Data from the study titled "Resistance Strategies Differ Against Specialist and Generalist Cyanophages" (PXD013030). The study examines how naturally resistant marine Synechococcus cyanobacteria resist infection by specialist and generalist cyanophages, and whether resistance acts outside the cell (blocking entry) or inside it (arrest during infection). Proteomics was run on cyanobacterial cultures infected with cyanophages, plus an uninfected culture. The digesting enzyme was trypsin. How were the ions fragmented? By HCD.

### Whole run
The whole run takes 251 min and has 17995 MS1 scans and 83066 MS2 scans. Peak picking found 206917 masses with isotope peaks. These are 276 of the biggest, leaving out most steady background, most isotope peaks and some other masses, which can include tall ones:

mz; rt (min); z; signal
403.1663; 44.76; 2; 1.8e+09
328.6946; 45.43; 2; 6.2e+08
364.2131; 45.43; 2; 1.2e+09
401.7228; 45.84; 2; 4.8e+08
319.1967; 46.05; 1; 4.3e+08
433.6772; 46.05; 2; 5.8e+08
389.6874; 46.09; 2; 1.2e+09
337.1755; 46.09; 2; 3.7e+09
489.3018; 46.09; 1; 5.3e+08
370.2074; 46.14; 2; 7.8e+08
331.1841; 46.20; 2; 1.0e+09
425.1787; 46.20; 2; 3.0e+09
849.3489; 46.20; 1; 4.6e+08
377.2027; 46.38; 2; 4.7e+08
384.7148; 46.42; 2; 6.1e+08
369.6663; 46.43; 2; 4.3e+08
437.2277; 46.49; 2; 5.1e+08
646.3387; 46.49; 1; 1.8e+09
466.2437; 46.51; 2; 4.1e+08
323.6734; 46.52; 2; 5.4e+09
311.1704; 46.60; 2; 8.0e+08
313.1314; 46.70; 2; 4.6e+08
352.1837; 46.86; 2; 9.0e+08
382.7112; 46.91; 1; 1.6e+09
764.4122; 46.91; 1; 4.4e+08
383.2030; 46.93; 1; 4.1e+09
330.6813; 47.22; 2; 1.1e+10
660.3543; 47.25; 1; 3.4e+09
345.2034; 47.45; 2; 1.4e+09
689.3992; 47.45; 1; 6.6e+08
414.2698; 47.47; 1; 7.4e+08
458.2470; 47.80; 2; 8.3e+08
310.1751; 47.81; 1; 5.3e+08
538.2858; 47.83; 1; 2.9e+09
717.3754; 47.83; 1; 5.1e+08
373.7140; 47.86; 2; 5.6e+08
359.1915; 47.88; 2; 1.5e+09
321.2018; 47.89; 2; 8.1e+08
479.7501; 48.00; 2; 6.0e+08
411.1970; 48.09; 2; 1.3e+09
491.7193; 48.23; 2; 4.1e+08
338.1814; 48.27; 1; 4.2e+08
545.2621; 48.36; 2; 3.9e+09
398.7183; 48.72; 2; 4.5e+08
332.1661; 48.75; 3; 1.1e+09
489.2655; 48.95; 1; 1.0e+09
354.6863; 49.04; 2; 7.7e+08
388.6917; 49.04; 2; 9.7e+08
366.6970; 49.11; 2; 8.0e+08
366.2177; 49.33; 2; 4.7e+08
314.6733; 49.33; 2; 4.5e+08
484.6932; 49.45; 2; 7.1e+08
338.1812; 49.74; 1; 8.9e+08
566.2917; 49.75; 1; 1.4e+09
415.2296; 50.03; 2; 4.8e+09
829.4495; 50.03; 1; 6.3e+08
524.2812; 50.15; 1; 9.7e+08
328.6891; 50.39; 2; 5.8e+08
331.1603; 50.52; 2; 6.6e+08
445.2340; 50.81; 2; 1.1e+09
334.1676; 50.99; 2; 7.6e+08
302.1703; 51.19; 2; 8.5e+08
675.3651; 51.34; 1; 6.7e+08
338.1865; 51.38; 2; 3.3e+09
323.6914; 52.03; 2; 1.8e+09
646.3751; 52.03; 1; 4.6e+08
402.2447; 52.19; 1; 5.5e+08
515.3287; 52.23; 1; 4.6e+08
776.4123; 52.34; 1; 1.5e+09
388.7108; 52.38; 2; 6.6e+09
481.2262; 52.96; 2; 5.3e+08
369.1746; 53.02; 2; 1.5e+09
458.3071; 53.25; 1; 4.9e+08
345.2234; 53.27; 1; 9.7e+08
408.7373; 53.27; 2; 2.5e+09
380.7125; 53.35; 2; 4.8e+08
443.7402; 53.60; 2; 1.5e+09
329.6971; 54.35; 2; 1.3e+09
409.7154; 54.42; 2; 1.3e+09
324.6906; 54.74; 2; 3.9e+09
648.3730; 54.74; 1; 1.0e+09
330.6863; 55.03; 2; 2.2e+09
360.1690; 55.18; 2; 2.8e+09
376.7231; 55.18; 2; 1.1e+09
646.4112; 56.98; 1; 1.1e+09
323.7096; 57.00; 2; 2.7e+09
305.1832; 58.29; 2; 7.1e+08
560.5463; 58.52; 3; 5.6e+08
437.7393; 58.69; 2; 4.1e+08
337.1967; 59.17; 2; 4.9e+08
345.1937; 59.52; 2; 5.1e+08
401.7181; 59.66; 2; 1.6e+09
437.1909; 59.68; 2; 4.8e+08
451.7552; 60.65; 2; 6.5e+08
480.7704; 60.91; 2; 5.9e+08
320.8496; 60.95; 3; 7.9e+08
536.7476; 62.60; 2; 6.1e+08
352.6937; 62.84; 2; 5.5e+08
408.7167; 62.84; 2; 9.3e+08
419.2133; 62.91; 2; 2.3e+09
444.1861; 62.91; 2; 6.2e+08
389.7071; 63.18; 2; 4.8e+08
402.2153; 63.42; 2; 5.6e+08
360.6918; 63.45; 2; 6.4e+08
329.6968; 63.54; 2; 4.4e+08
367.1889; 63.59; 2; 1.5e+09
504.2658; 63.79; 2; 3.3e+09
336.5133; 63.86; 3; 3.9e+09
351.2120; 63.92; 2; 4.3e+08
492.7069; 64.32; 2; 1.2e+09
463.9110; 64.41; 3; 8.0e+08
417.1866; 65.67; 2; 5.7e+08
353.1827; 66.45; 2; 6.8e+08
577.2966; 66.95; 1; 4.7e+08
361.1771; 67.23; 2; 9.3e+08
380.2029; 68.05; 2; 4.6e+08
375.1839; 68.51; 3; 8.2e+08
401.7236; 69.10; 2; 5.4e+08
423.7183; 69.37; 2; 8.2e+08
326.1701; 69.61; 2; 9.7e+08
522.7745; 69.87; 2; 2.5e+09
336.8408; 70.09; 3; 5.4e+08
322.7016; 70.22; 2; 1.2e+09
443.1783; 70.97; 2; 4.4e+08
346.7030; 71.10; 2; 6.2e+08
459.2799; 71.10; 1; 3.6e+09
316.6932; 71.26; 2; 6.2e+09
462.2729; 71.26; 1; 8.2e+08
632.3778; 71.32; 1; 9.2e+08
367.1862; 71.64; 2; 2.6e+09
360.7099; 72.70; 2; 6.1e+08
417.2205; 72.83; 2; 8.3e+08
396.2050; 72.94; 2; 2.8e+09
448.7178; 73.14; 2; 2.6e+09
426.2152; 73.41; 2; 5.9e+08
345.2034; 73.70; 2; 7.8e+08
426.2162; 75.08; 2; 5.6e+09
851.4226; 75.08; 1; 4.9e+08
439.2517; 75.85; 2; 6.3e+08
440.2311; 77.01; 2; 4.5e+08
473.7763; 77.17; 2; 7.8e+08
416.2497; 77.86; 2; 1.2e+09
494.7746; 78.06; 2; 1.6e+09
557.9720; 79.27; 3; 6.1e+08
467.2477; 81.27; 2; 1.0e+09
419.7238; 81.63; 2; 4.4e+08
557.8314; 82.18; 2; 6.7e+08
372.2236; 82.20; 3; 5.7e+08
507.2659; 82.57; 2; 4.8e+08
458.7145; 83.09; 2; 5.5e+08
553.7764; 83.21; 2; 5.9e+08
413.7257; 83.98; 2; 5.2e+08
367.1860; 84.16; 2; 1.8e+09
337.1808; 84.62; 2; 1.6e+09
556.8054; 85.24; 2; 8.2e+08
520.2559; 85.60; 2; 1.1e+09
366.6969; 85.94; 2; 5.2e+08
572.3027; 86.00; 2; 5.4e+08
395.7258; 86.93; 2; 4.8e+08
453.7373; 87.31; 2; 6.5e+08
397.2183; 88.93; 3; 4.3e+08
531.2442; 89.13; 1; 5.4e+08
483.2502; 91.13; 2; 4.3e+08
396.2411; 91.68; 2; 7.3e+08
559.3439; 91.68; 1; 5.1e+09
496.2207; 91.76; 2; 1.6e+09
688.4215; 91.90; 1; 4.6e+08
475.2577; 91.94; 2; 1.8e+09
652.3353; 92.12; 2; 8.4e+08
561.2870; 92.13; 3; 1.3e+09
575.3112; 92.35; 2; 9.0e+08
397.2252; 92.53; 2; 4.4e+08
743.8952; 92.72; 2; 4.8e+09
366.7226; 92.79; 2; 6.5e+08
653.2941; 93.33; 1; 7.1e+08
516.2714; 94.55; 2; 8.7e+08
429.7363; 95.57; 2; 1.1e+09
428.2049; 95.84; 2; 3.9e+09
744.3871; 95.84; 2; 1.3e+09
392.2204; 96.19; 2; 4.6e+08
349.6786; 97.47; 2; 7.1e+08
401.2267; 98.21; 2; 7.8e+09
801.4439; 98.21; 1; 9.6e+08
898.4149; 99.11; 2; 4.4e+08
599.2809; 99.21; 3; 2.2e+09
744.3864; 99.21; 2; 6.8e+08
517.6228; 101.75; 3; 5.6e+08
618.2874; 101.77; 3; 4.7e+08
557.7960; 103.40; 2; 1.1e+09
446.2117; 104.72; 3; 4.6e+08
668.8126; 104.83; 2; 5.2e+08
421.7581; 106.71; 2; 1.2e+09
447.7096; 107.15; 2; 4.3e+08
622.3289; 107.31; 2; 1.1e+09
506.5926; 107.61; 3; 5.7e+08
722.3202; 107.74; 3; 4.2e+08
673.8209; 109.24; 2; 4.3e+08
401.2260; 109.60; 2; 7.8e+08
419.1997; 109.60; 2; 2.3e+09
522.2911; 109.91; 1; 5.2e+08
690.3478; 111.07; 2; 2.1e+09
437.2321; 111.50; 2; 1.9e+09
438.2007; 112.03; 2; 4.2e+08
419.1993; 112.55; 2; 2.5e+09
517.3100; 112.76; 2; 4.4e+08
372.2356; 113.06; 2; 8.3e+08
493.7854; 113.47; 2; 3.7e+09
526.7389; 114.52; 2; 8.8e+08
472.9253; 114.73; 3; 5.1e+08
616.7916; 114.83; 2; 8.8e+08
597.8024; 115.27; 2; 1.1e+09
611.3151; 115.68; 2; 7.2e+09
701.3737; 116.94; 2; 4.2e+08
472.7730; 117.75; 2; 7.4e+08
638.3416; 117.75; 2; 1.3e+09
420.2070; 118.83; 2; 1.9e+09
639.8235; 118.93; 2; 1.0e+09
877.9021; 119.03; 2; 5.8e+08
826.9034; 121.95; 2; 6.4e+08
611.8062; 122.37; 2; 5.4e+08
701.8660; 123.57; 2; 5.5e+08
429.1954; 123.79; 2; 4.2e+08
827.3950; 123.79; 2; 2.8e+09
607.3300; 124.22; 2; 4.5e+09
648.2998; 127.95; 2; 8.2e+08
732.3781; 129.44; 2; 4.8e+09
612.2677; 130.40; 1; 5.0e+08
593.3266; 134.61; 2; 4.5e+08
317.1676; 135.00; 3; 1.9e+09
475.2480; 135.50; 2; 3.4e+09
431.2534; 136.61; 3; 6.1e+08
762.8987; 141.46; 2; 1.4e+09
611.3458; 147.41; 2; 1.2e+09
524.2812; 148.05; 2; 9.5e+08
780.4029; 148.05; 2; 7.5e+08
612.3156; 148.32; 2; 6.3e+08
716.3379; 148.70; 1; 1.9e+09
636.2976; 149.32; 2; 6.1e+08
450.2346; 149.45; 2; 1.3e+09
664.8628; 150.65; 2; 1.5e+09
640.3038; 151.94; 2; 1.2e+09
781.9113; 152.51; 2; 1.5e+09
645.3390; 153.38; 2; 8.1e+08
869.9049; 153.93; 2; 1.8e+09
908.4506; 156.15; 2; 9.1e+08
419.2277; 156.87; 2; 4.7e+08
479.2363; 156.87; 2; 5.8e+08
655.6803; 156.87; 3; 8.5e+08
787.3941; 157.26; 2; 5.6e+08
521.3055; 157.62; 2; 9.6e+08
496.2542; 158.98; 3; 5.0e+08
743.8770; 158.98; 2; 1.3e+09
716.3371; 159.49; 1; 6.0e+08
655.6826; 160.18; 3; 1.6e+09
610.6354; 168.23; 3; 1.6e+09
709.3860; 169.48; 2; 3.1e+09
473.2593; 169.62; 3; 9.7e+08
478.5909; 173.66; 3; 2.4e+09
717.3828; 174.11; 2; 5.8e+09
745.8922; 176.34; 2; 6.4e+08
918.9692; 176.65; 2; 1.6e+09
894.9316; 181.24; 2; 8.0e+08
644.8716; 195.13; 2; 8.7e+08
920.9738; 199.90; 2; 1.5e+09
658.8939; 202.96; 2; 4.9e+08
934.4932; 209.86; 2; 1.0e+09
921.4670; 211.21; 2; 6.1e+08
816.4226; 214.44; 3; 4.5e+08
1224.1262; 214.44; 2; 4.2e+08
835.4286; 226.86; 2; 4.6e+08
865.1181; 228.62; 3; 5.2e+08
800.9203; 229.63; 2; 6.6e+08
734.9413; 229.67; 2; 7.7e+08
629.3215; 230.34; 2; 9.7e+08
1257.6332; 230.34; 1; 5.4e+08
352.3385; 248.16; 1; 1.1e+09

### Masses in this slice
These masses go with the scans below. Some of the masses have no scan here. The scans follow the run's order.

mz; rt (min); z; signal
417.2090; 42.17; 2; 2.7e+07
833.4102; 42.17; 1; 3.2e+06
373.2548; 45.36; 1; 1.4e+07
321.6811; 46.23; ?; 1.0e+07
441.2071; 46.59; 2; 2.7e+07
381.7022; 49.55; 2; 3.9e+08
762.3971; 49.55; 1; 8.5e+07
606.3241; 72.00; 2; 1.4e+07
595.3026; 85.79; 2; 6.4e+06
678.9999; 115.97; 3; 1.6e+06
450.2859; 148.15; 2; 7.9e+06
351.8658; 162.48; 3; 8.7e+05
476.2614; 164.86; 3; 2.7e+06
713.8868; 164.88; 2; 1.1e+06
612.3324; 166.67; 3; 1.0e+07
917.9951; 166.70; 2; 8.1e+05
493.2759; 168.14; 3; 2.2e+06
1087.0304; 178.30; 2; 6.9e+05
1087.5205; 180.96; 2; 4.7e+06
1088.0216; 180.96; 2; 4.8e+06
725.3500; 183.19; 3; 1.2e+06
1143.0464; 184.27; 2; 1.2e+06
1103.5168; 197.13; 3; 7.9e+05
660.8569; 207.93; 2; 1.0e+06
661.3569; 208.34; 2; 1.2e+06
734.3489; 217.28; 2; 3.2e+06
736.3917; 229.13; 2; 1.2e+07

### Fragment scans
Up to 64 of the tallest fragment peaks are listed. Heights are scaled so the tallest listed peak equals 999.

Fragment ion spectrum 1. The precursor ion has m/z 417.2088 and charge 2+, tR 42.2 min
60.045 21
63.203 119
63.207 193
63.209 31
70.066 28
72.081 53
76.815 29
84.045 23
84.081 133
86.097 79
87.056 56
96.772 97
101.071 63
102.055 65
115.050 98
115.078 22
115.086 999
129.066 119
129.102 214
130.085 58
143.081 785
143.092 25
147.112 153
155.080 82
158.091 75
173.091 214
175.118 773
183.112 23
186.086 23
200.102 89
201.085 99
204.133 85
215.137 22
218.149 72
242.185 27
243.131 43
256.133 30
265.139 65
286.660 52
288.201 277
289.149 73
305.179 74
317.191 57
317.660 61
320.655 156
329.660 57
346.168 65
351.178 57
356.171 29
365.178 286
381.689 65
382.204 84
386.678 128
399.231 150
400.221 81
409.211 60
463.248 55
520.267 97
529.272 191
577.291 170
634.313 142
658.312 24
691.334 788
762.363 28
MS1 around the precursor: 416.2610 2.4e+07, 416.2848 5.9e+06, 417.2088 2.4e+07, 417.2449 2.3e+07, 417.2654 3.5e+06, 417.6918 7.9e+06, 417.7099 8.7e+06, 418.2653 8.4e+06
Peptide candidates:
#1 AAGGGGGTSAK (near certain)
Assigned peaks: 115.086 a2; 691.334 y9; 143.081 b2; 129.102 y1-H2O; 577.291 y7; 147.112 y1; 634.313 y8; 84.081 imm. K-NH3; 129.066 int(AG); 115.050 int(GG); 520.267 y6; 200.102 b3; 305.179 y3; 289.149 y7²⁺; 218.149 y2; 381.689 y10²⁺; 346.168 y9²⁺; 101.071 int(AG-CO); 317.660 y8²⁺; 130.085 y1-NH3; 87.056 int(GG-CO); 463.248 y5; 762.363 y10; 186.086 int(AGG); 60.045 imm. S

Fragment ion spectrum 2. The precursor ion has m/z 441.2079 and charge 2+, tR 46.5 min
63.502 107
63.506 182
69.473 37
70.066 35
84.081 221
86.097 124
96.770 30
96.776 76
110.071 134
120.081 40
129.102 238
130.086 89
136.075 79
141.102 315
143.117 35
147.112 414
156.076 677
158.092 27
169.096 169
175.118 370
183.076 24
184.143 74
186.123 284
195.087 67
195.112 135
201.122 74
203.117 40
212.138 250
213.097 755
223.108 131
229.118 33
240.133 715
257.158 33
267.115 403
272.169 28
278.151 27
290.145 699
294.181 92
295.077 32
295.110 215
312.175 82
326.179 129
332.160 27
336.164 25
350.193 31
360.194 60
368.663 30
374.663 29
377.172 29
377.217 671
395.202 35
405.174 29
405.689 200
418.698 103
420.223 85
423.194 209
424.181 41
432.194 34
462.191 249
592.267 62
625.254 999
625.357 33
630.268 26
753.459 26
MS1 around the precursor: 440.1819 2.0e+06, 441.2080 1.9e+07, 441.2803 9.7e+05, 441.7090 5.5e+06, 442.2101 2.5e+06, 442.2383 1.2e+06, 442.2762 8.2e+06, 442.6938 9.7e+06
Peptide candidates:
#1 AK[+57.0215]YGDDR (likely)
#2 [+57.0215]-AKYGDDR (long shot)
The fragments leave the site open.
Assigned peaks for the leading candidate: 625.254 y5; 240.133 b2-NH3; 290.145 y2; 175.118 y1; 462.191 y4; 405.689 y6²⁺; 420.223 b3; 136.075 imm. Y; 592.267 b5; 257.158 b2; 405.174 y3; 158.092 y1-NH3

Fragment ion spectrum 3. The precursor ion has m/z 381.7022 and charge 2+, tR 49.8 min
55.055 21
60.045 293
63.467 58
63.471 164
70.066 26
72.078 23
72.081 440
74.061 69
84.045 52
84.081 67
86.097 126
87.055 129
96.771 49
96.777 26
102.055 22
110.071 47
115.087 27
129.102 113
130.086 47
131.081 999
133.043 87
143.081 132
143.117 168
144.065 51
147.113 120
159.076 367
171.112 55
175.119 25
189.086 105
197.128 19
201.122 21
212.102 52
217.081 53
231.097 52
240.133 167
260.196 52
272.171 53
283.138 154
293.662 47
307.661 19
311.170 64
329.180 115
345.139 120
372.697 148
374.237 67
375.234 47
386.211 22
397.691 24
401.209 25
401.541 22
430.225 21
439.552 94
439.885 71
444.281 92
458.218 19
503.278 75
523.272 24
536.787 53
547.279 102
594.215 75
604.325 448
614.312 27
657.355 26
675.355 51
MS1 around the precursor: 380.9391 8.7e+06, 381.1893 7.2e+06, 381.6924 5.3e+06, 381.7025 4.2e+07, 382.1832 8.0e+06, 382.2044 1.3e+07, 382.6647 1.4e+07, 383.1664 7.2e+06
Peptide candidates:
#1 SATENIK (very likely)
#2 SATENLK (long shot)
The I/L forms fit the peaks equally well.
Assigned peaks for the leading candidate: 131.081 a2; 604.325 y5; 159.076 b2; 60.045 a1; 372.697 precursor-H2O²⁺; 87.055 imm. N; 86.097 imm. L/I; 345.139 int(TEN); 147.113 y1; 329.180 y6-H2O²⁺; 129.102 y1-H2O; 503.278 y4; 74.061 imm. T; 374.237 y3; 84.081 imm. K-NH3; 260.196 y2; 84.045 imm. E-H2O; 231.097 int(TE); 675.355 y6; 130.086 y1-NH3; 293.662 y5-H2O²⁺; 657.355 y6-H2O; 102.055 imm. E; 458.218 int(TENI)

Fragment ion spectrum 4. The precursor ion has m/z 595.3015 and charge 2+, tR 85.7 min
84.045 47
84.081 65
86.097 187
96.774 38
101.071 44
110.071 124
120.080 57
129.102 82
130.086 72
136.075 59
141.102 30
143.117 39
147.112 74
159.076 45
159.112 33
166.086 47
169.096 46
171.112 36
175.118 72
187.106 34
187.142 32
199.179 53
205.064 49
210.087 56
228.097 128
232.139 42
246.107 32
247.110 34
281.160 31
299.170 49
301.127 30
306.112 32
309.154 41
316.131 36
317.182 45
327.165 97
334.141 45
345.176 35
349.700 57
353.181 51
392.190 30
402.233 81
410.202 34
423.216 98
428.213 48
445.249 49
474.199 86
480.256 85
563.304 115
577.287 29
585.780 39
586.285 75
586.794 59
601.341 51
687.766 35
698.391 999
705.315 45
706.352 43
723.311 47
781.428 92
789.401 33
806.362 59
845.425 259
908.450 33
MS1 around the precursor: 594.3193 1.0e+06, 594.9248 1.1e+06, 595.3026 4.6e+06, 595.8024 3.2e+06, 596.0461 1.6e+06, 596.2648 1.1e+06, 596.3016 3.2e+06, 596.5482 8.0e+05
Peptide candidates:
#1 GTSVM[+15.9949]PGVNVGR (near certain)
Assigned peaks: 698.391 y7; 845.425 y8; 228.097 b3-H2O; 563.304 precursor-CH4SO²⁺; 423.216 y8²⁺; 327.165 b4-H2O; 781.428 y8-CH4SO; 474.199 b5-H2O; 175.118 y1; 349.700 y7²⁺; 601.341 y6; 445.249 y4; 428.213 b5-CH4SO; 169.096 int(SV-H2O); 317.182 a4; 159.076 b2; 334.141 int(SVM[+15.9949]); 232.139 y2; 316.131 int(SVM[+15.9949]-H2O); 345.176 b4; 187.106 int(SV); 247.110 int(VM[+15.9949]); 159.112 int(SV-CO); 246.107 b3

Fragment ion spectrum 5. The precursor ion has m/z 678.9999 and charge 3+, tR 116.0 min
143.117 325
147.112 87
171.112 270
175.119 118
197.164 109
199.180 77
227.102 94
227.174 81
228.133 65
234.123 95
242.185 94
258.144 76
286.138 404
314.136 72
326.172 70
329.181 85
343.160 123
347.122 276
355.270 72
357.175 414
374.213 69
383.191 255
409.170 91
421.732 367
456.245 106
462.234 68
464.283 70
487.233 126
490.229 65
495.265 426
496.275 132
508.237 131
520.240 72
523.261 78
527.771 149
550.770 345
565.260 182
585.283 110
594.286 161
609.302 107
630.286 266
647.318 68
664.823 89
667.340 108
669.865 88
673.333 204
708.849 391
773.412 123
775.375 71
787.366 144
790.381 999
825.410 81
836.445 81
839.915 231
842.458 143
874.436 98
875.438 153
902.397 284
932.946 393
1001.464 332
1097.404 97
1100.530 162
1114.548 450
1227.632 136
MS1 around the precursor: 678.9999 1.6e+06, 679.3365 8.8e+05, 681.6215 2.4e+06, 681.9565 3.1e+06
Peptide candidates:
#1 AVDAVYAQYPN[+0.9840]GATGRQPR (near certain)
Assigned peaks: 790.381 y14²⁺; 357.175 b4; 286.138 b3; 932.946 y17²⁺; 708.849 y13²⁺; 421.732 y8²⁺; 143.117 a2; 171.112 b2; 839.915 y15²⁺; 673.333 y12²⁺; 875.438 y16²⁺; 527.771 y10²⁺; 842.458 y8; 175.119 y1; 609.302 y11²⁺; 456.245 b5; 664.823 y12-NH3²⁺; 329.181 a4; 258.144 a3; 462.234 int(VYAQ)

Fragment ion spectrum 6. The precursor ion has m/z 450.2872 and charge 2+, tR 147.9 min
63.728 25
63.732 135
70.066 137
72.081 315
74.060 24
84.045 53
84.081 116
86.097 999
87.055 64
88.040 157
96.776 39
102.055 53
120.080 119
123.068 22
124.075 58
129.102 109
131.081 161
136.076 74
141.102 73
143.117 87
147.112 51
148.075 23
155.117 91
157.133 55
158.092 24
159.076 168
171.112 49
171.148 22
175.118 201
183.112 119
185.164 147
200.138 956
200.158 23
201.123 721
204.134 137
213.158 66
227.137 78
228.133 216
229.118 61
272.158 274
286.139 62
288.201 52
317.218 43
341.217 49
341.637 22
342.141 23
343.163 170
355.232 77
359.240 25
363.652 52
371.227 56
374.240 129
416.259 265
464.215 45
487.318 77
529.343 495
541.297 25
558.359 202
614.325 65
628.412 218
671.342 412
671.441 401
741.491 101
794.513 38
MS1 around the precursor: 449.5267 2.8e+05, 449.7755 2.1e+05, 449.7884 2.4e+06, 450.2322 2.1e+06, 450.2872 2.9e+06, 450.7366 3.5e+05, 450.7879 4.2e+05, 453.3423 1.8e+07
Peptide candidates:
#1 SALVLGLAR (toss-up)
#2 SALVLGIAR (toss-up)
The I/L forms fit the peaks equally well.
Assigned peaks for the leading candidate: 86.097 imm. L/I; 529.343 y5; 72.081 imm. V; 272.158 b3; 416.259 y4; 628.412 y6; 175.118 y1; 159.076 b2; 131.081 a2; 741.491 y7; 355.232 int(LGLA); 371.227 b4; 359.240 y3; 158.092 y1-NH3

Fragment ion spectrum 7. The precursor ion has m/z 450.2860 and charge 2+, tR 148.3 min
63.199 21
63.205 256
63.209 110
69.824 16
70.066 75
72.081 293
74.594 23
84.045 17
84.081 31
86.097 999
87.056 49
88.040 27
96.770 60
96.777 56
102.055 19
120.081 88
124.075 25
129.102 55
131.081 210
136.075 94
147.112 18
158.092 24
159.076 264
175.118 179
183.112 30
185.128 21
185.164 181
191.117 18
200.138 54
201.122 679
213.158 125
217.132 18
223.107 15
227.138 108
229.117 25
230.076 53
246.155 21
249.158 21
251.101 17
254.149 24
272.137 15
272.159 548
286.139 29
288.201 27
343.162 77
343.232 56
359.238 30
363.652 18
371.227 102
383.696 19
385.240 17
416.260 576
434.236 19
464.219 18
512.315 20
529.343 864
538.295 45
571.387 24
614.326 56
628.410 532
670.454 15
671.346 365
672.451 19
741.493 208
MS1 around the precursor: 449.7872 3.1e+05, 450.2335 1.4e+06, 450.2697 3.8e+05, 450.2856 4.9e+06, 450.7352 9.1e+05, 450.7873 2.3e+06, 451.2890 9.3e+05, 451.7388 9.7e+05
Peptide candidates:
#1 SALVLGLAR (toss-up)
#2 SALVLGIAR (toss-up)
The I/L forms fit the peaks equally well.
Assigned peaks for the leading candidate: 86.097 imm. L/I; 529.343 y5; 416.260 y4; 272.159 b3; 628.410 y6; 72.081 imm. V; 159.076 b2; 131.081 a2; 741.493 y7; 185.164 int(LV-CO); 175.118 y1; 213.158 int(LV); 371.227 b4; 343.232 a4; 359.238 y3; 158.092 y1-NH3; 254.149 b3-H2O; 246.155 y2; 185.128 int(AL); 512.315 y5-NH3

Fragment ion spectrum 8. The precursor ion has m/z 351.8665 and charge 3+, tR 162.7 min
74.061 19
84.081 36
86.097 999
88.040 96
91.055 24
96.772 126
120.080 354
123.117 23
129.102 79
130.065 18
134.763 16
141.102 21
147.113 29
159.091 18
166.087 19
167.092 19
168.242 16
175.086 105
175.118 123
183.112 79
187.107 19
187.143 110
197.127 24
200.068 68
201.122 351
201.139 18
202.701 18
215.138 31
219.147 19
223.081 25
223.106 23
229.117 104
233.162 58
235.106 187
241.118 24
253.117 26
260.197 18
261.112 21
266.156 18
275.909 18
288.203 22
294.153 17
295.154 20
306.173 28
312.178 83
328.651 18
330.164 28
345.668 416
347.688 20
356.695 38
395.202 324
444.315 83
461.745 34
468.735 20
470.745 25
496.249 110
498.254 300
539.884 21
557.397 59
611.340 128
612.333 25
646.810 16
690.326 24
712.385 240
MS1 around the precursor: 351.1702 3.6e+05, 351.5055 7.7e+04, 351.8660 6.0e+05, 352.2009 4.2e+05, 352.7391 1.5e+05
Peptide candidates:
#1 LDLTIWHR (near certain)
Assigned peaks: 86.097 imm. L/I; 201.122 a2; 498.254 y3; 712.385 y5; 611.340 y4; 175.118 y1; 187.143 int(LT-CO); 229.117 b2; 88.040 imm. D; 312.178 y2; 356.695 y5²⁺; 461.745 y7-H2O²⁺; 215.138 int(LT); 330.164 int(DLT); 306.173 y4²⁺; 470.745 y7²⁺; 197.127 int(LT-H2O); 241.118 y3-NH3²⁺; 347.688 y5-H2O²⁺; 295.154 y2-NH3; 74.061 imm. T; 159.091 imm. W

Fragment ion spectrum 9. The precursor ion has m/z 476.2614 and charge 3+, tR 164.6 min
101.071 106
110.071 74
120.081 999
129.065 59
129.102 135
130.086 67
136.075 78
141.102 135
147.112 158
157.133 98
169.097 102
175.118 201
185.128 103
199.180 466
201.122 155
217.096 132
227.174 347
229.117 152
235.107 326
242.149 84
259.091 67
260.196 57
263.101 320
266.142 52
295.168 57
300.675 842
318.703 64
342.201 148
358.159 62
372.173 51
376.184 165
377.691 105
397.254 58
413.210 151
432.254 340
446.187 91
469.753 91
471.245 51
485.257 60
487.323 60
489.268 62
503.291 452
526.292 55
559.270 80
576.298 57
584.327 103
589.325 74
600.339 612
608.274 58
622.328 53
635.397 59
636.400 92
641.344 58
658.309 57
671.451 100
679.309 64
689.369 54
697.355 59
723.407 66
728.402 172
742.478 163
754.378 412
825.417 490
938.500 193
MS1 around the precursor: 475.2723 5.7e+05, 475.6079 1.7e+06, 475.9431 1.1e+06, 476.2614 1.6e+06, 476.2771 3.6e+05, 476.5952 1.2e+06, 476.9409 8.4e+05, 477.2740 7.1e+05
Peptide candidates:
#1 FDILLAGGQDHLK (near certain)
Assigned peaks: 120.081 imm. F; 825.417 y8; 754.378 y7; 235.107 a2; 263.101 b2; 938.500 y9; 376.184 b3; 147.112 y1; 413.210 y8²⁺; 342.201 int(DIL); 129.102 y1-H2O; 101.071 imm. Q; 377.691 y7²⁺; 469.753 y9²⁺; 242.149 int(LAG); 110.071 imm. H; 130.086 y1-NH3; 489.268 b4; 697.355 y6; 397.254 y3; 260.196 y2; 526.292 y10²⁺; 622.328 y5-H2O
Further peaks fit a co-eluting peptide: SKDDLQAAIQLVK (3+), giving 446.187 b4; 487.323 y4; 559.270 b5; 742.478 y7

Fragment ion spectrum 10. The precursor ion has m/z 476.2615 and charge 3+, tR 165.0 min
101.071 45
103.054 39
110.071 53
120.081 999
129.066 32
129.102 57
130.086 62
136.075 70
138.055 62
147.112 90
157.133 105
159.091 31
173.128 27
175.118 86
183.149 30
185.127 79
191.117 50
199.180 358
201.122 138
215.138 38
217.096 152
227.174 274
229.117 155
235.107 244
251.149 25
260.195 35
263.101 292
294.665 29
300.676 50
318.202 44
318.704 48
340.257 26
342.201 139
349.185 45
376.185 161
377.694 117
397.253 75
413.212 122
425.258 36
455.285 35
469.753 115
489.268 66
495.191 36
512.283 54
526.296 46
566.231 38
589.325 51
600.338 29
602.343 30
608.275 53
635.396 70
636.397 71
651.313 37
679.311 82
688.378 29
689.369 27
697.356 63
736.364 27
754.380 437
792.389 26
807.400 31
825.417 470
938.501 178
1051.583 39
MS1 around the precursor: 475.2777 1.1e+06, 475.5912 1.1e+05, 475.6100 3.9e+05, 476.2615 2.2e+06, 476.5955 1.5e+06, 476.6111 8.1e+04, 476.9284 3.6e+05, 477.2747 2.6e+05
The same precursor as scan 9 and at about the same time. Recurring here: scan 9's y6, y7, y7²⁺, y8, y8²⁺, y9, y9²⁺ and y10²⁺.
Peptide candidates:
#1 FDILLAGGQDHLK (near certain)
Assigned peaks: 120.081 imm. F; 825.417 y8; 754.380 y7; 199.180 int(IL-CO); 263.101 b2; 227.174 int(IL); 235.107 a2; 938.501 y9; 376.185 b3; 229.117 int(DI); 342.201 int(DIL); 201.122 int(DI-CO); 413.212 y8²⁺; 377.694 y7²⁺; 469.753 y9²⁺; 157.133 int(LA-CO); 147.112 y1; 185.127 int(LA); 397.253 y3; 489.268 b4; 697.356 y6; 130.086 y1-NH3; 129.102 y1-H2O; 512.283 y4; 110.071 imm. H; 526.296 y10²⁺; 349.185 y6²⁺; 101.071 imm. Q; 1051.583 y10; 260.195 y2; 455.285 int(DILL); 129.066 int(AG); 807.400 y8-H2O; 736.364 y7-H2O; 340.257 int(ILL); 251.149 int(HL)

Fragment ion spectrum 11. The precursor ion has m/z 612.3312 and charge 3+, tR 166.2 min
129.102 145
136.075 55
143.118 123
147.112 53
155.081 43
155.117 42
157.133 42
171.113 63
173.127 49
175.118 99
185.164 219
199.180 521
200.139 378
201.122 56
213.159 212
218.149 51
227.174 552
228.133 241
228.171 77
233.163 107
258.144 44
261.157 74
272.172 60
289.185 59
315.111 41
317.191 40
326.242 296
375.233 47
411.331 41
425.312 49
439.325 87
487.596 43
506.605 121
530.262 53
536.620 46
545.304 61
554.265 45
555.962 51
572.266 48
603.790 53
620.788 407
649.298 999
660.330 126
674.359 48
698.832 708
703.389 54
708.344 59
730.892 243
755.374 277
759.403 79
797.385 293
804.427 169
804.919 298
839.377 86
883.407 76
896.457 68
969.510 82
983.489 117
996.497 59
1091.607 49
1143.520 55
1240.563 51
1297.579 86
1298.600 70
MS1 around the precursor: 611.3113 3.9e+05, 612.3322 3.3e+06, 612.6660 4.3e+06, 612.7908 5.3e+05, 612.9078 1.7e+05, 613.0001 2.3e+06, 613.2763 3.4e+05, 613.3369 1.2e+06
Peptide candidates:
#1 LLVIVGPC[+57.0215]SVHDIAS[+27.9949]AR (very likely)
Assigned peaks: 649.298 y12²⁺; 698.832 y13²⁺; 227.174 b2; 199.180 a2; 620.788 y11²⁺; 804.919 y15²⁺; 326.242 b3; 797.385 y7; 755.374 y14²⁺; 185.164 int(LV-CO); 213.159 int(LV); 660.330 y6; 983.489 y9; 175.118 y1; 439.325 b4; 1297.579 y12; 896.457 y8; 545.304 y5; 1143.520 y10; 1240.563 y11; 425.312 int(LVIV); 572.266 y10²⁺; 155.081 int(GP); 315.111 int(GPC[+57.0215]); 411.331 a4

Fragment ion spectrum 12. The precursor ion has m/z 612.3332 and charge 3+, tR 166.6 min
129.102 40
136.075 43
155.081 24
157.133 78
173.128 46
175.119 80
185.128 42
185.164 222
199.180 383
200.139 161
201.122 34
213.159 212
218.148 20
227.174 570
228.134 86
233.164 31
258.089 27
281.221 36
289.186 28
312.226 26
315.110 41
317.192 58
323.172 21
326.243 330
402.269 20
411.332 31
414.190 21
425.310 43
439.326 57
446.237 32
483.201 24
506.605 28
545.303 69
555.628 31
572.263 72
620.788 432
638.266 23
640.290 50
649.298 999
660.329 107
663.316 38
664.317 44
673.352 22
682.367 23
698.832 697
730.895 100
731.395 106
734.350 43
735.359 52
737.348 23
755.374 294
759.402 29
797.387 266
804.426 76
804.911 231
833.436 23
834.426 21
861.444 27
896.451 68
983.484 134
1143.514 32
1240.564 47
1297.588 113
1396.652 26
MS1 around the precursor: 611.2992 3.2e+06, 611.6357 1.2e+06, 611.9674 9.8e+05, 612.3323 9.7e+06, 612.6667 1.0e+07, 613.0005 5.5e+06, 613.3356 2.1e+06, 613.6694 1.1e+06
Same precursor as scan 11 and at about the same time. Shared peaks include that scan's y10²⁺, y11, y11²⁺, y12, y12²⁺, y13²⁺, y14²⁺ and y15²⁺.
Peptide candidates:
#1 LLVIVGPC[+57.0215]SVHDIAS[+27.9949]AR (very likely)
Assigned peaks: 649.298 y12²⁺; 698.832 y13²⁺; 227.174 b2; 620.788 y11²⁺; 199.180 a2; 326.243 b3; 755.374 y14²⁺; 797.387 y7; 804.911 y15²⁺; 185.164 int(LV-CO); 213.159 int(LV); 983.484 y9; 1297.588 y12; 660.329 y6; 175.119 y1; 157.133 int(IA-CO); 572.263 y10²⁺; 545.303 y5; 896.451 y8; 439.326 b4; 640.290 y12-H2O²⁺; 1240.564 y11; 425.310 int(LVIV); 185.128 int(IA); 315.110 int(GPC[+57.0215]); 1143.514 y10; 411.332 a4; 258.089 int(PC[+57.0215]); 861.444 y16²⁺; 312.226 int(VIV); 1396.652 y13; 155.081 int(GP)

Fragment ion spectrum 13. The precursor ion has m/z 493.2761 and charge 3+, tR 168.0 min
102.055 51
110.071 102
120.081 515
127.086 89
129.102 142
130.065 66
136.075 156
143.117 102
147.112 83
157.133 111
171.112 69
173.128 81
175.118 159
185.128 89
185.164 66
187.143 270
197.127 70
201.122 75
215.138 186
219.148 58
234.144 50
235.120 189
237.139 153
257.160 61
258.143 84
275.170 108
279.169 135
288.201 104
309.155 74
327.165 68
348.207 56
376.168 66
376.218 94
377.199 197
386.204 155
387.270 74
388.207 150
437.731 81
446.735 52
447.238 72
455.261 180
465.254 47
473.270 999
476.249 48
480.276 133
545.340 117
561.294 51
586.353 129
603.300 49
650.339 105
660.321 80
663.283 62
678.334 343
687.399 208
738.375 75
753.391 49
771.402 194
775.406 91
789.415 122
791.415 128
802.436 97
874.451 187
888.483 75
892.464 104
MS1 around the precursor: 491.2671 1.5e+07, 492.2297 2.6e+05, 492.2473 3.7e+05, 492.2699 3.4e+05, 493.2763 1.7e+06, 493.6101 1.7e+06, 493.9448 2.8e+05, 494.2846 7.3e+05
Peptide candidates:
#1 PHISWGLTIPTQK (near certain)
Assigned peaks: 473.270 y4; 678.334 b6; 187.143 int(LT-CO); 687.399 y6; 235.120 b2; 874.451 b8-H2O; 215.138 int(LT); 455.261 y4-H2O; 237.139 y4²⁺; 129.102 y1-H2O; 586.353 y5; 791.415 b7; 275.170 y2; 650.339 a6; 892.464 b8; 110.071 imm. H; 143.117 int(GL-CO); 376.218 y3; 258.143 y2-NH3; 147.112 y1; 437.731 b8-H2O²⁺; 173.128 int(IS-CO); 660.321 b6-H2O; 201.122 int(IS); 309.155 int(PTQ-H2O); 197.127 int(LT-H2O); 171.112 int(GL); 327.165 int(PTQ); 257.160 y2-H2O; 446.735 b8²⁺; 603.300 b5-H2O

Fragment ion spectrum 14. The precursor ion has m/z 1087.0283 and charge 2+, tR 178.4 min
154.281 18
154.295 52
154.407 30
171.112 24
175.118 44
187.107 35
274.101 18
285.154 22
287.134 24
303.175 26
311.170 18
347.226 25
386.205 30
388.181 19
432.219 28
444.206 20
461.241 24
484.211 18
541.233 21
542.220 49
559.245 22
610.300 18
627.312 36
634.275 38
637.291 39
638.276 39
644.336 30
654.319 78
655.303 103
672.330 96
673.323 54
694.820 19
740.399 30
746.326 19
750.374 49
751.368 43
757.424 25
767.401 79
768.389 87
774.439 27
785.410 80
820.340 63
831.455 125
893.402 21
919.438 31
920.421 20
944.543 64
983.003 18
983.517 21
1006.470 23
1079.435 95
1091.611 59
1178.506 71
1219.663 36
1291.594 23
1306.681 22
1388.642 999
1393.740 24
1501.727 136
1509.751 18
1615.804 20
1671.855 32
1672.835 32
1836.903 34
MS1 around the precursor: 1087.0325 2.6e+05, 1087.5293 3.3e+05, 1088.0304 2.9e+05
Peptide candidates:
#1 SAQTNGLIPIVC[+57.0215]VGESDEQR (near certain)
Assigned peaks: 1388.642 y12; 1501.727 y13; 655.303 b7-NH3; 672.330 b7; 1079.435 y9; 768.389 b8-NH3; 785.410 b8; 767.401 b8-H2O; 654.319 b7-H2O; 1178.506 y10; 820.340 y7; 542.220 b6-NH3; 175.118 y1; 751.368 y13²⁺; 637.291 y11-H2O²⁺; 634.275 y5; 644.336 a7; 386.205 int(TNGL); 432.219 y3; 303.175 y2; 287.134 b3; 171.112 int(GL); 1291.594 y11; 559.245 b6; 285.154 int(NGL); 541.233 b6-H2O; 694.820 y12²⁺; 388.181 b4; 484.211 b5-H2O; 274.101 int(GES)

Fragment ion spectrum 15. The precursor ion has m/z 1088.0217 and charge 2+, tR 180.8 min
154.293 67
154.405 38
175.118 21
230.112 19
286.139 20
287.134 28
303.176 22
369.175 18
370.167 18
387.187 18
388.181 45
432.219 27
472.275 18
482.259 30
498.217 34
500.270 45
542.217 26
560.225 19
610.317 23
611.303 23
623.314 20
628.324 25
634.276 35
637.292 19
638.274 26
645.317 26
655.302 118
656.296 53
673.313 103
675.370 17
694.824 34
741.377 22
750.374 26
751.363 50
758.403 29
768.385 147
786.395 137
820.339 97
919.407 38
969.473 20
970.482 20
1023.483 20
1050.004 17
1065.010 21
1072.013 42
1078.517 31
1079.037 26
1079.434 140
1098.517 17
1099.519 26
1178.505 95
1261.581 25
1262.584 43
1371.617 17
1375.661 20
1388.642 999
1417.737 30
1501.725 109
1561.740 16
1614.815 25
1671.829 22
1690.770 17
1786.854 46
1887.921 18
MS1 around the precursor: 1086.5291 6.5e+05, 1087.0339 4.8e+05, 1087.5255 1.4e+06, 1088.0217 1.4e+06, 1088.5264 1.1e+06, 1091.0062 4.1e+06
Peptide candidates:
#1 SAQTN[+0.9840]GLIPIVC[+57.0215]VGESDEQR with an M+1 precursor (very likely)
Assigned peaks: 1388.642 y12; 768.385 b8-H2O; 1079.434 y9; 786.395 b8; 655.302 b7-H2O; 1501.725 y13; 673.313 b7; 820.339 y7; 1178.505 y10; 751.363 y13²⁺; 1786.854 y16; 388.181 b4; 919.407 y8; 634.276 y5; 694.824 y12²⁺; 1078.517 precursor-H2O²⁺; 758.403 a8; 287.134 b3; 432.219 y3; 542.217 b6-H2O; 645.317 a7; 1614.815 y14; 303.176 y2; 1671.829 y15; 175.118 y1; 286.139 int(N[+0.9840]GL); 560.225 b6; 230.112 int(QT); 637.292 y11-H2O²⁺; 370.167 b4-H2O; 387.187 int(TN[+0.9840]GL); 1371.617 y12-NH3

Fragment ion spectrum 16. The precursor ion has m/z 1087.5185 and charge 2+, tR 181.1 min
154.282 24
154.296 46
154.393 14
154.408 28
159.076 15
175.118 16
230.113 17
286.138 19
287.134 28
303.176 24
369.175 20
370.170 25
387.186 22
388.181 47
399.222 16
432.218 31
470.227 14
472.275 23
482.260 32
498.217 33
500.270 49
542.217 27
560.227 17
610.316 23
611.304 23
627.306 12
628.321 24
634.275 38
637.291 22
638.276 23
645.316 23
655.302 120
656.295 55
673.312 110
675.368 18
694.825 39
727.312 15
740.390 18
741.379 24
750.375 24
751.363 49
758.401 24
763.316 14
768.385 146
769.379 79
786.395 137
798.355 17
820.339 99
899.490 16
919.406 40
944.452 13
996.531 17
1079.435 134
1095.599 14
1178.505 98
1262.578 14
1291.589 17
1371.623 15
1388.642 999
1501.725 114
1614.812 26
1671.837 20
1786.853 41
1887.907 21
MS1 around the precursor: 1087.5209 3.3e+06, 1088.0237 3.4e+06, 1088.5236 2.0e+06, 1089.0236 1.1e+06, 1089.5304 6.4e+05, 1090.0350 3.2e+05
Compared with scan 14, this peptide measures about 0.98 Da heavier. The peaks in common include that scan's y7, y9, y10, y11, y12, y12²⁺, y13 and y13²⁺. Moved by the same mass: scan 14's b6 to 560.227, b7 to 673.312, b8 to 786.395.
Peptide candidates:
#1 SAQTN[+0.9840]GLIPIVC[+57.0215]VGESDEQR (near certain)
Assigned peaks: 1388.642 y12; 768.385 b8-H2O; 786.395 b8; 1079.435 y9; 655.302 b7-H2O; 1501.725 y13; 673.312 b7; 820.339 y7; 1178.505 y10; 751.363 y13²⁺; 388.181 b4; 1786.853 y16; 919.406 y8; 694.825 y12²⁺; 634.275 y5; 432.218 y3; 287.134 b3; 542.217 b6-H2O; 1614.812 y14; 370.170 b4-H2O; 303.176 y2; 758.401 a8; 645.316 a7; 637.291 y11-H2O²⁺; 387.186 int(TN[+0.9840]GL); 1887.907 y17; 1671.837 y15; 286.138 int(N[+0.9840]GL); 560.227 b6; 1291.589 y11; 996.531 b10; 230.113 int(QT); 175.118 y1; 399.222 int(N[+0.9840]GLI); 1371.623 y12-NH3; 159.076 b2; 763.316 y6; 1095.599 b11; 944.452 y17²⁺

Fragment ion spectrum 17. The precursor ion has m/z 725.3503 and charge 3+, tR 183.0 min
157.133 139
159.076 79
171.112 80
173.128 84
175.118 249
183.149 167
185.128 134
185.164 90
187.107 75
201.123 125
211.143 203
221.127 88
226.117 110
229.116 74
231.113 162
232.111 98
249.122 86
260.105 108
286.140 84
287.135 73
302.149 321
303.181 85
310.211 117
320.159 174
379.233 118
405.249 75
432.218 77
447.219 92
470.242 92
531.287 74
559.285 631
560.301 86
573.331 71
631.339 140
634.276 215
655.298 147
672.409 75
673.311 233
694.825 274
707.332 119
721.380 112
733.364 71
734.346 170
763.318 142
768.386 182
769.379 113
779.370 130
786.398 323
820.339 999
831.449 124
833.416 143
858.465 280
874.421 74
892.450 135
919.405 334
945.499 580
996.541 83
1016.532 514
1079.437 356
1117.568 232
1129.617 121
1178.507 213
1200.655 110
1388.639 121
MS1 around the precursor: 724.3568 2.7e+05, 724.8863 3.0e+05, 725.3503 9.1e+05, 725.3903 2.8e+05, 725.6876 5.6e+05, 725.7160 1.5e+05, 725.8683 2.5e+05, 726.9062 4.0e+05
The same neutral mass as scan 16, in a different charge state, but 2 min later. The peaks in common include that scan's y5, y6, y7, y8, y9, y10, y12 and y12²⁺.
Peptide candidates:
#1 SAQTN[+0.9840]GLIPIVC[+57.0215]VGESDEQR (near certain)
Assigned peaks: 820.339 y7; 1079.437 y9; 919.405 y8; 786.398 b8; 694.825 y12²⁺; 175.118 y1; 673.311 b7; 634.276 y5; 1178.507 y10; 768.386 b8-H2O; 655.298 b7-H2O; 763.318 y6; 1388.639 y12; 310.211 int(PIV); 470.242 int(PIVC[+57.0215]); 286.140 int(N[+0.9840]GL); 996.541 b10; 159.076 b2; 432.218 y3; 287.135 b3

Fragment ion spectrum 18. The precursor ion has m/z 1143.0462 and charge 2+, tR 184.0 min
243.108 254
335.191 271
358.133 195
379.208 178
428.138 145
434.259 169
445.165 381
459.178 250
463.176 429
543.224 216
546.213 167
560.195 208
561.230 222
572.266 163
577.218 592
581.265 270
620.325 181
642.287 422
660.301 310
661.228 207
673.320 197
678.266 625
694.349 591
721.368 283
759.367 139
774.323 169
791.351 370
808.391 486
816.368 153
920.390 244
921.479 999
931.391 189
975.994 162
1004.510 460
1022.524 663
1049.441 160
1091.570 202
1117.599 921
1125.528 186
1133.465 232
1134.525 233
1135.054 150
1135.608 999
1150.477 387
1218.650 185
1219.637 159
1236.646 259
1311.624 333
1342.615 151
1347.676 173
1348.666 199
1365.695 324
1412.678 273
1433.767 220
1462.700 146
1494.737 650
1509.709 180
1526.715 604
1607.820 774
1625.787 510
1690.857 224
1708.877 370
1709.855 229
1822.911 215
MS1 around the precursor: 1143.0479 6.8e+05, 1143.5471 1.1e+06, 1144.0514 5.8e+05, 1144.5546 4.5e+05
Peptide candidates:
#1 VAC[+57.0215]ETVVNTGLC[+57.0215]M[+15.9949]ITGEVTSK (very likely)
Assigned peaks: 1526.715 y14; 1625.787 y15; 642.287 b6-H2O; 1311.624 y12; 660.301 b6; 721.368 y7; 1412.678 y13; 335.191 y3; 1134.525 precursor-NH3²⁺; 561.230 b5; 543.224 b5-H2O; 1348.666 y13-CH4SO; 620.325 y6; 434.259 y4; 759.367 b7

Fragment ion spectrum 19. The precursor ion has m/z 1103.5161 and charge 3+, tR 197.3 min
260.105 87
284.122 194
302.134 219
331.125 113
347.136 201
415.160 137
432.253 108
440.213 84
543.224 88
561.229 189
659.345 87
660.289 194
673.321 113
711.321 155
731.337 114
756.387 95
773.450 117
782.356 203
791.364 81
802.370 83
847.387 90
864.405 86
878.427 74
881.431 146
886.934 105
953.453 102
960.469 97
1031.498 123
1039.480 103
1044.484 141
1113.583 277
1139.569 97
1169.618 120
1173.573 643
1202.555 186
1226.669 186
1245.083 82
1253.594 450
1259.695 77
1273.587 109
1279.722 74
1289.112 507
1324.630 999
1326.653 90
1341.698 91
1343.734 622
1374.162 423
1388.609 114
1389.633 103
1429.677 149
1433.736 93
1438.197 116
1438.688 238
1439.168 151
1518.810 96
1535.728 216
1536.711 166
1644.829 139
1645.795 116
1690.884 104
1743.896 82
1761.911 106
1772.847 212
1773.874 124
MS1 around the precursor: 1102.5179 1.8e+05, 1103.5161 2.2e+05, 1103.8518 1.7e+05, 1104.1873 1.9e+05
Peptide candidates:
#1 DVSMQVAAC[+57.0215]PNVEYVSTDDIPQDIIDREK with an M+1 precursor (near certain)
Assigned peaks: 1324.630 y23²⁺; 1173.573 y20²⁺; 1289.112 y22²⁺; 1253.594 y21²⁺; 1374.162 y24²⁺; 1113.583 y9; 1438.688 y25²⁺ isotope; 302.134 b3; 347.136 int(SMQ); 660.289 b6; 284.122 b3-H2O; 561.229 b5; 1226.669 y10; 1429.677 y25-NH3²⁺; 1644.829 y14; 415.160 b4-H2O; 773.450 y6; 1438.197 y25²⁺; 731.337 b7; 432.253 y3; 1341.698 y11; 543.224 b5-H2O; 260.105 int(MQ); 440.213 int(PNVE); 802.370 b8; 1743.896 y15; 1245.083 y21-NH3²⁺

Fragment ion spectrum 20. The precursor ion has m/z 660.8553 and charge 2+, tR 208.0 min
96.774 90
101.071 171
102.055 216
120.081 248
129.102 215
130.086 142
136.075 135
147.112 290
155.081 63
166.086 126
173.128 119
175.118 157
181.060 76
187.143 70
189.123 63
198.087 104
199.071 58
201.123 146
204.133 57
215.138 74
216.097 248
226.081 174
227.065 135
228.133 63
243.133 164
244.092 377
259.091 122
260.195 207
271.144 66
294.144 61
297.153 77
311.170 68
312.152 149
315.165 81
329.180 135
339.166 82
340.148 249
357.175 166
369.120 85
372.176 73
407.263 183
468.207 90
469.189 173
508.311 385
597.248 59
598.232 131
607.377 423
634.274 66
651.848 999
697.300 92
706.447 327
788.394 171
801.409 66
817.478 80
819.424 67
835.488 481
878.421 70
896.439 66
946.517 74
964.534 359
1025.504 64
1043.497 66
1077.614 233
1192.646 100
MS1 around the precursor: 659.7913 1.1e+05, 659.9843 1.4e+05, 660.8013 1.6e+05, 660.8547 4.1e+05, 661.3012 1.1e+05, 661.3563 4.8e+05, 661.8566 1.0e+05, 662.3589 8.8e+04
Peptide candidates:
#1 QDLEEVVTFLK (near certain)
Assigned peaks: 651.848 precursor-H2O²⁺; 835.488 y7; 607.377 y5; 508.311 y4; 244.092 b2; 964.534 y8; 706.447 y6; 147.112 y1; 340.148 b3-NH3; 120.081 imm. F; 216.097 a2; 1077.614 y9; 102.055 imm. E; 129.102 y1-H2O; 260.195 y2; 407.263 y3; 226.081 b2-H2O; 469.189 b4-NH3; 101.071 a1; 357.175 b3; 243.133 int(LE); 201.123 int(VT); 130.086 y1-NH3; 329.180 a3; 227.065 b2-NH3; 598.232 b5-NH3; 259.091 int(EE); 173.128 int(VT-CO); 1192.646 y10; 697.300 b6-NH3; 468.207 b4-H2O; 339.166 b3-H2O; 817.478 y7-H2O; 946.517 y8-H2O; 215.138 int(LE-CO); 372.176 int(LEE); 896.439 b8-H2O; 1043.497 b9-H2O; 597.248 b5-H2O

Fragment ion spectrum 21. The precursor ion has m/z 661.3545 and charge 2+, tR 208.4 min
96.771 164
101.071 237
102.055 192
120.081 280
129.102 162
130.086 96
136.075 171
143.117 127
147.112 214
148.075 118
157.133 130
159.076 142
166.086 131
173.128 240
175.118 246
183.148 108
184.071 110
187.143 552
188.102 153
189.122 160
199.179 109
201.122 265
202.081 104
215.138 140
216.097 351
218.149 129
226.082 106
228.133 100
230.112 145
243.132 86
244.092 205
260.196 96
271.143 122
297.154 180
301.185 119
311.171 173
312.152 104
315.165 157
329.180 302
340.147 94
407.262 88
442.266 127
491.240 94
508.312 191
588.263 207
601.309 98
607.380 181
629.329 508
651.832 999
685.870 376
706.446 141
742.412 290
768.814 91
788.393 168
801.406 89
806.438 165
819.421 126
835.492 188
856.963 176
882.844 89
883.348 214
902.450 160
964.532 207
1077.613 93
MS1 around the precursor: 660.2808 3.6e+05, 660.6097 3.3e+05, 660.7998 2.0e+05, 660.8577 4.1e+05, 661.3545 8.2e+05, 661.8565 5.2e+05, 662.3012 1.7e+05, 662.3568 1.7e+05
Peptide candidates:
#1 QDLEEVVTFLK with an M+1 precursor (near certain)
Assigned peaks: 216.097 a2; 329.180 a3; 120.081 imm. F; 101.071 a1; 147.112 y1; 964.532 y8; 244.092 b2; 102.055 imm. E; 508.312 y4; 835.492 y7; 607.380 y5; 129.102 y1-H2O; 706.446 y6; 226.082 b2-H2O; 130.086 y1-NH3; 260.196 y2; 340.147 b3-NH3; 1077.613 y9; 407.262 y3

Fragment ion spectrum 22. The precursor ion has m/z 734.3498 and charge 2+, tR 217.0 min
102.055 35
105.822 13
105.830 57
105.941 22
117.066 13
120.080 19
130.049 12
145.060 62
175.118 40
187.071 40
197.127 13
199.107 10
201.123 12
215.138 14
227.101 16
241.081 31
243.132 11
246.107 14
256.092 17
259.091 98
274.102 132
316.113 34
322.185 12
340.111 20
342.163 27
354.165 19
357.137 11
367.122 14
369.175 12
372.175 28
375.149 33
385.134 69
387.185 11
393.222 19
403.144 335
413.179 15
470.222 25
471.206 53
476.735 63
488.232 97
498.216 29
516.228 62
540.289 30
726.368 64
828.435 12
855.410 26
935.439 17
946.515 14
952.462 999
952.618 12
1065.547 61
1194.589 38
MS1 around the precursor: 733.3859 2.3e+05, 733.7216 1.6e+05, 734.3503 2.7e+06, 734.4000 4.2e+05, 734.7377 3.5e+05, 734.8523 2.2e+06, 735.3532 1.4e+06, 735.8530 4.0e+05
Peptide candidates:
#1 SGEEIPEWFAFR (near certain)
Assigned peaks: 952.462 y7; 403.144 b4; 274.102 b3; 259.091 int(EE); 488.232 a5; 385.134 b4-H2O; 726.368 y5; 476.735 y7²⁺; 516.228 b5; 145.060 b2; 1065.547 y8; 175.118 y1; 187.071 int(GE); 1194.589 y9; 102.055 imm. E; 316.113 int(GEE); 375.149 a4; 241.081 int(EE-H2O); 540.289 y4; 498.216 b5-H2O; 372.175 int(EEI); 855.410 y6; 354.165 int(EEI-H2O); 120.080 imm. F; 393.222 y3; 935.439 y7-NH3; 256.092 b3-H2O; 227.101 int(PE); 413.179 int(PEW); 215.138 int(EI-CO); 246.107 a3; 117.066 a2; 322.185 y2; 243.132 int(EI); 199.107 int(PE-CO)

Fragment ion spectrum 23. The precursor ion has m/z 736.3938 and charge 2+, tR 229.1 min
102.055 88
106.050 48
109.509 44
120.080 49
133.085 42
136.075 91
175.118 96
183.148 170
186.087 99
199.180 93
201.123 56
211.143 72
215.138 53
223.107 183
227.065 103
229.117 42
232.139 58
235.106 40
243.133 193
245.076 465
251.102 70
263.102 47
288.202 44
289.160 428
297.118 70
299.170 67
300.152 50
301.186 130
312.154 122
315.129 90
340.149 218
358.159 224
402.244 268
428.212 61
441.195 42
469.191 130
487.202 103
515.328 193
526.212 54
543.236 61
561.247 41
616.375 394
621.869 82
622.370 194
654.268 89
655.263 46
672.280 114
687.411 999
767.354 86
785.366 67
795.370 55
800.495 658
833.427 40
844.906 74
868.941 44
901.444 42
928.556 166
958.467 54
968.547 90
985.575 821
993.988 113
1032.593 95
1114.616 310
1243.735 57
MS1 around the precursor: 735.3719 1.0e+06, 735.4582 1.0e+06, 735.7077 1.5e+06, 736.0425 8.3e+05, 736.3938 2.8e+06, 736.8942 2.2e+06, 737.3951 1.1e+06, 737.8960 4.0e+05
Peptide candidates:
#1 Q[+0.9840]DLEGQIATLLGGR (near certain)
Assigned peaks: 687.411 y7; 985.575 y10; 800.495 y8; 245.076 b2; 289.160 y3; 616.375 y6; 1114.616 y11; 402.244 y4; 358.159 b3; 340.149 b3-H2O; 243.133 int(LE); 515.328 y5; 928.556 y9; 469.191 b4-H2O; 672.280 b6; 227.065 b2-H2O; 487.202 b4; 186.087 int(GQ); 175.118 y1; 315.129 int(EGQ); 968.547 y10-NH3; 654.268 b6-H2O; 102.055 a1; 767.354 b7-H2O; 297.118 int(EGQ-H2O); 785.366 b7; 299.170 int(GQI); 428.212 int(LEGQ); 232.139 y2; 201.123 int(DL-CO); 526.212 b5-H2O; 215.138 int(TL); 300.152 int(LEG); 229.117 int(DL)

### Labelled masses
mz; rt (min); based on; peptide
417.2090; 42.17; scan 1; AAGGGGGTSAK
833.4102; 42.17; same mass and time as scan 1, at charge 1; AAGGGGGTSAK
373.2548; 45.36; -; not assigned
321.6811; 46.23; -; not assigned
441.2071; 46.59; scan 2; AK[+57.0215]YGDDR (uncertain)
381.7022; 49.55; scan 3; SATENIK
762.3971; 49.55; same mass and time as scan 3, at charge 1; SATENIK
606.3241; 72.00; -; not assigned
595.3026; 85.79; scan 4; GTSVM[+15.9949]PGVNVGR
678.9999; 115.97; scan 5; AVDAVYAQYPN[+0.9840]GATGRQPR
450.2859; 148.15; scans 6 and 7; SALVLGLAR (I or L uncertain)
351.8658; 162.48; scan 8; LDLTIWHR
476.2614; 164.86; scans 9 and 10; FDILLAGGQDHLK
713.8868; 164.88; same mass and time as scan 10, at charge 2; FDILLAGGQDHLK
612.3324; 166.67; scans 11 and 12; LLVIVGPC[+57.0215]SVHDIAS[+27.9949]AR
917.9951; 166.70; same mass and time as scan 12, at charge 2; LLVIVGPC[+57.0215]SVHDIAS[+27.9949]AR
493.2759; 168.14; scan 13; PHISWGLTIPTQK
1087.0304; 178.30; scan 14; SAQTNGLIPIVC[+57.0215]VGESDEQR
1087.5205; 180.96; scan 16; SAQTN[+0.9840]GLIPIVC[+57.0215]VGESDEQR
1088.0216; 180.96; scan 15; SAQTN[+0.9840]GLIPIVC[+57.0215]VGESDEQR with an M+1 precursor
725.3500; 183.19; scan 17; SAQTN[+0.9840]GLIPIVC[+57.0215]VGESDEQR
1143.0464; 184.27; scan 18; VAC[+57.0215]ETVVNTGLC[+57.0215]M[+15.9949]ITGEVTSK
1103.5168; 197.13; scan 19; DVSMQVAAC[+57.0215]PNVEYVSTDDIPQDIIDREK with an M+1 precursor
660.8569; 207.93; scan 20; QDLEEVVTFLK
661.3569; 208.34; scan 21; QDLEEVVTFLK with an M+1 precursor
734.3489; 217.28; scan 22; SGEEIPEWFAFR
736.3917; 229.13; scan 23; Q[+0.9840]DLEGQIATLLGGR